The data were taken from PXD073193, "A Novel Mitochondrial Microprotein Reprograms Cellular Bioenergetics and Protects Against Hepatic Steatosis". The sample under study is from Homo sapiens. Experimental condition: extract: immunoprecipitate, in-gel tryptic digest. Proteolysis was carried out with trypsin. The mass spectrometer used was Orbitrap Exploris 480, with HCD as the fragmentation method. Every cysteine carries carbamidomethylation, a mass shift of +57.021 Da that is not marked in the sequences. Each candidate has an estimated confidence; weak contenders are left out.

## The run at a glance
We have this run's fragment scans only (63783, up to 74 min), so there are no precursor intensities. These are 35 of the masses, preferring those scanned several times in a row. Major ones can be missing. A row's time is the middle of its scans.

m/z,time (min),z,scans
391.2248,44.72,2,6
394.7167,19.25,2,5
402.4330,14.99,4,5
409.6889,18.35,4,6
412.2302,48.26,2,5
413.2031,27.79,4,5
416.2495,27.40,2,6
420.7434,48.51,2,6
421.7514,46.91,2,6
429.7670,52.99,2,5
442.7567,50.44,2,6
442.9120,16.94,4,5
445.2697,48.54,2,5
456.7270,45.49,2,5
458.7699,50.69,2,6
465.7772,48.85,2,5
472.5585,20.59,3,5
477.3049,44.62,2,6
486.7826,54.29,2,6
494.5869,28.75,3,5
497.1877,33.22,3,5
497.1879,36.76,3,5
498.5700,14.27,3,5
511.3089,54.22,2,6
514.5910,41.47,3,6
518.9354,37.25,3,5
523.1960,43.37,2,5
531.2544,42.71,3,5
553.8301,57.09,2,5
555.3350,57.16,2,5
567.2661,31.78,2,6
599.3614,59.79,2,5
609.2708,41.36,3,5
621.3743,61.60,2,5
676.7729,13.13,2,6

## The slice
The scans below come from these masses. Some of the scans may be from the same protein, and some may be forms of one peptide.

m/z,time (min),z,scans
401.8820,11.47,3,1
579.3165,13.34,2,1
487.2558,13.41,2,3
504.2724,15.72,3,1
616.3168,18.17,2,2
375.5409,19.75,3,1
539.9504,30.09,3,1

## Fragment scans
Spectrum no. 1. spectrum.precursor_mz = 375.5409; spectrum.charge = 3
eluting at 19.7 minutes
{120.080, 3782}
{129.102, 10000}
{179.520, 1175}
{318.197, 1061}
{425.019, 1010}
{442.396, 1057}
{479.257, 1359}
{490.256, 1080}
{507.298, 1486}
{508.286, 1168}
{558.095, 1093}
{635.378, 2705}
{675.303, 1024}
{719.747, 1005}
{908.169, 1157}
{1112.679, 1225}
Peptide: KKSYVESQR [0.85]
Protein: Centrosomal protein of 192 kDa (CEP192, Q8TEP8)
Marked peaks: b2^2 129.102, b4 507.298

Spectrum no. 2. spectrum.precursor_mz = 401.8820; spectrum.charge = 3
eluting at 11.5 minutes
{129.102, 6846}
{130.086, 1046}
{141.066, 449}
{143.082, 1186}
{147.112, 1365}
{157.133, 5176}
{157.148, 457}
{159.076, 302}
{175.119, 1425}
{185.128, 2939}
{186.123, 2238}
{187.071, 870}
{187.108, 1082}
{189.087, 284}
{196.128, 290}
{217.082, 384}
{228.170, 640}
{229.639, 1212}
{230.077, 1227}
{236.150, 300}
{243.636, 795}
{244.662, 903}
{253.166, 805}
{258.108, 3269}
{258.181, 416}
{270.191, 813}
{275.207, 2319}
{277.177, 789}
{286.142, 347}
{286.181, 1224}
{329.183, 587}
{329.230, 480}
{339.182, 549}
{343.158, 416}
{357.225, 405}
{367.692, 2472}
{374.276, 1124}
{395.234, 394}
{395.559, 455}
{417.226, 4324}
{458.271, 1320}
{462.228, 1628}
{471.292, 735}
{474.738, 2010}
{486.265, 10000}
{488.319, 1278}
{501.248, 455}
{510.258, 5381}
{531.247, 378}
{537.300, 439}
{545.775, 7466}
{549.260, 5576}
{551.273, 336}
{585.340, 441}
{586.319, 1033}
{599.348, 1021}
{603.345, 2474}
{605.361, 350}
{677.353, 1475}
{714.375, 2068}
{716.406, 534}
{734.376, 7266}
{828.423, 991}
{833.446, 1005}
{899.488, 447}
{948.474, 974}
Peptide: LAADVGKSGTER [0.99]
Protein: ADP/ATP translocase 3 (SLC25A6, P12236)
Marked peaks: internal-GT-H2O 141.066, internal-AA 143.082, a2 157.133, internal-GT 159.076, y1 175.119, b2 185.128, internal-GK 186.123, internal-AD 187.071, a3 228.170, internal-AAD 258.108, y6^2 339.182, internal-ADVG 343.158, y7^2 367.692, y8^2 417.226, y4 462.228, y9^2 474.738, y10-H2O^2 501.248, y10^2 510.258, y5-H2O 531.247, y11^2 545.775, y5 549.260, y6 677.353, y7 734.376, y8 833.446, y9 948.474

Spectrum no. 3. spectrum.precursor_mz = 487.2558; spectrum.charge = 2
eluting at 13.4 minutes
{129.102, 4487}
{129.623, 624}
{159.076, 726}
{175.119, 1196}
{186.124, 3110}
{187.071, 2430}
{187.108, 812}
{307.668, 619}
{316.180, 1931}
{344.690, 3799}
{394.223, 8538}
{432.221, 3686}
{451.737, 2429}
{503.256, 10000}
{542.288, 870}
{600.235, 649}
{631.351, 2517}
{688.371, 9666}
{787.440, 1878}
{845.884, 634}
Peptide: ADVGKAGAER [0.99]
Protein: ADP/ATP translocase 2 (SLC25A5, P05141)
Marked peaks: a2 159.076, y1 175.119, internal-GK 186.124, b2 187.071, y6-NH3^2 307.668, y6^2 316.180, y7^2 344.690, y8^2 394.223, y4 432.221, y9^2 451.737, y5 503.256, b6 542.288, y6 631.351, y7 688.371, y8 787.440

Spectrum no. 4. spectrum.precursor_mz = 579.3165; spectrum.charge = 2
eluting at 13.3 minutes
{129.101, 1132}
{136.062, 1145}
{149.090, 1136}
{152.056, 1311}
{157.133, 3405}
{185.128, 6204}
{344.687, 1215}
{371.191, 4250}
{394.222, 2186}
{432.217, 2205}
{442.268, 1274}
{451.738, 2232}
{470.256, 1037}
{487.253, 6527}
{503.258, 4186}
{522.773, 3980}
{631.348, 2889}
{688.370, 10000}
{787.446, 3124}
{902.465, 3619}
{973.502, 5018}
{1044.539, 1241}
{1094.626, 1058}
Compared with scan 3, this peptide measures about 184.12 Da heavier. The peaks in common include that scan's y4, y5, y6, y7, y7^2, y8, y8^2 and y9^2. Moved by the same mass: that scan's b2 to 371.191 (b4 here).
Peptide: LAADVGKAGAER [0.99]
Protein: ADP/ATP translocase 2 (SLC25A5, P05141)
Marked peaks: a2 157.133, b2 185.128, y7^2 344.687, b4 371.191, y8^2 394.222, y4 432.217, y9^2 451.738, b5 470.256, y10^2 487.253, y5 503.258, y11^2 522.773, y6 631.348, y7 688.370, y8 787.446, y9 902.465, y10 973.502, y11 1044.539

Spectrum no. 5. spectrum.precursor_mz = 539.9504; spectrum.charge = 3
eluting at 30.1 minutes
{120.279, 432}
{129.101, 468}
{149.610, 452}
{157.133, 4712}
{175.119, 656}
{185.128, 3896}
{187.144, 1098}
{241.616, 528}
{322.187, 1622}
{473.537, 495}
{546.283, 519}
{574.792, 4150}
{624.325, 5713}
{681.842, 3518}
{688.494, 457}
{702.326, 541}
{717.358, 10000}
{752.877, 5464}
Peptide: LAADVGKSGTE[-18.0106]REFR [0.25]; LAADVGKSGTERE[-18.0106]FR [0.25]; LAADVGKSGT[-18.0106]EREFR [0.20]; LAADVGKS[-18.0106]GTEREFR [0.20]
Protein: ADP/ATP translocase 3 (SLC25A6, P12236)
Marked peaks for the first candidate: a2 157.133, y1 175.119, b2 185.128, y2 322.187, y9^2 546.283, y10^2 574.792, y11^2 624.325, y12^2 681.842, y13^2 717.358, y14^2 752.877

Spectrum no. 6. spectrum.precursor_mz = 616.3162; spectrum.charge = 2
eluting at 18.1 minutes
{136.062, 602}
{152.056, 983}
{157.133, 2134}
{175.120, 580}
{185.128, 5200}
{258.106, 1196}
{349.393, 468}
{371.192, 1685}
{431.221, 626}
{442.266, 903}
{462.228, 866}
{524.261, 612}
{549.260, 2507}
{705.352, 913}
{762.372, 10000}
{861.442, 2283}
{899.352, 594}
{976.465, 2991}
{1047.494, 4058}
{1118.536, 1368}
Compared with scan 2, this peptide measures about 27.99 Da heavier. Shared peaks include scan 2's b2, y1, y4 and y5. Shifted by that mass, divided by the ion's charge: that scan's y6 to 705.352, y7 to 762.372, y8 to 861.442, y8^2 to 431.221, y9 to 976.465.
Peptide: LAADVGK[+27.9949]SGTER [0.90]
Protein: ADP/ATP translocase 3 (SLC25A6, P12236)
Marked peaks: a2 157.133, y1 175.120, b2 185.128, internal-AAD 258.106, b4 371.192, y8^2 431.221, y4 462.228, y10^2 524.261, y5 549.260, y6 705.352, y7 762.372, y8 861.442, y9 976.465, y10 1047.494, y11 1118.536

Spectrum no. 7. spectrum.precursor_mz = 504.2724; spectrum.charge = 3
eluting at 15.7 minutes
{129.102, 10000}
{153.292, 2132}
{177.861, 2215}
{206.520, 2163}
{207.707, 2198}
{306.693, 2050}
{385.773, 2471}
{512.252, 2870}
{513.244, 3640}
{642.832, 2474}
Peptide: KKHM[+15.9949]ISM[+15.9949]HPITR [0.55]
Protein: Zinc finger protein 705A (ZNF705A, Q6ZN79), if the peptide is right
Marked peaks: b2^2 129.102, b8^2 513.244

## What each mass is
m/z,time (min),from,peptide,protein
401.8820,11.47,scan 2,LAADVGKSGTER,SLC25A6
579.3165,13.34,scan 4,LAADVGKAGAER,SLC25A5
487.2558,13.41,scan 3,ADVGKAGAER,SLC25A5
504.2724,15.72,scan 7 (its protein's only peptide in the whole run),KKHM[+15.9949]ISM[+15.9949]HPITR (uncertain),"ZNF705A, if the peptide is right (rests on one peptide)"
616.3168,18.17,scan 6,LAADVGK[+27.9949]SGTER,SLC25A6
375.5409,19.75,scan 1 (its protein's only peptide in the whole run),KKSYVESQR,CEP192 (rests on one peptide)
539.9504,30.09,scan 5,LAADVGKSGTE[-18.0106]REFR (site uncertain),SLC25A6

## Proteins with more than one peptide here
- Scans 2, 5 and 6: 2 peptides of ADP/ATP translocase 3 (SLC25A6, P12236). These scans cover residues 141-155 of its 298 residues.
- Scans 3 and 4: 2 peptides of ADP/ATP translocase 2 (SLC25A5, P05141). These scans cover residues 141-152 of its 298 residues.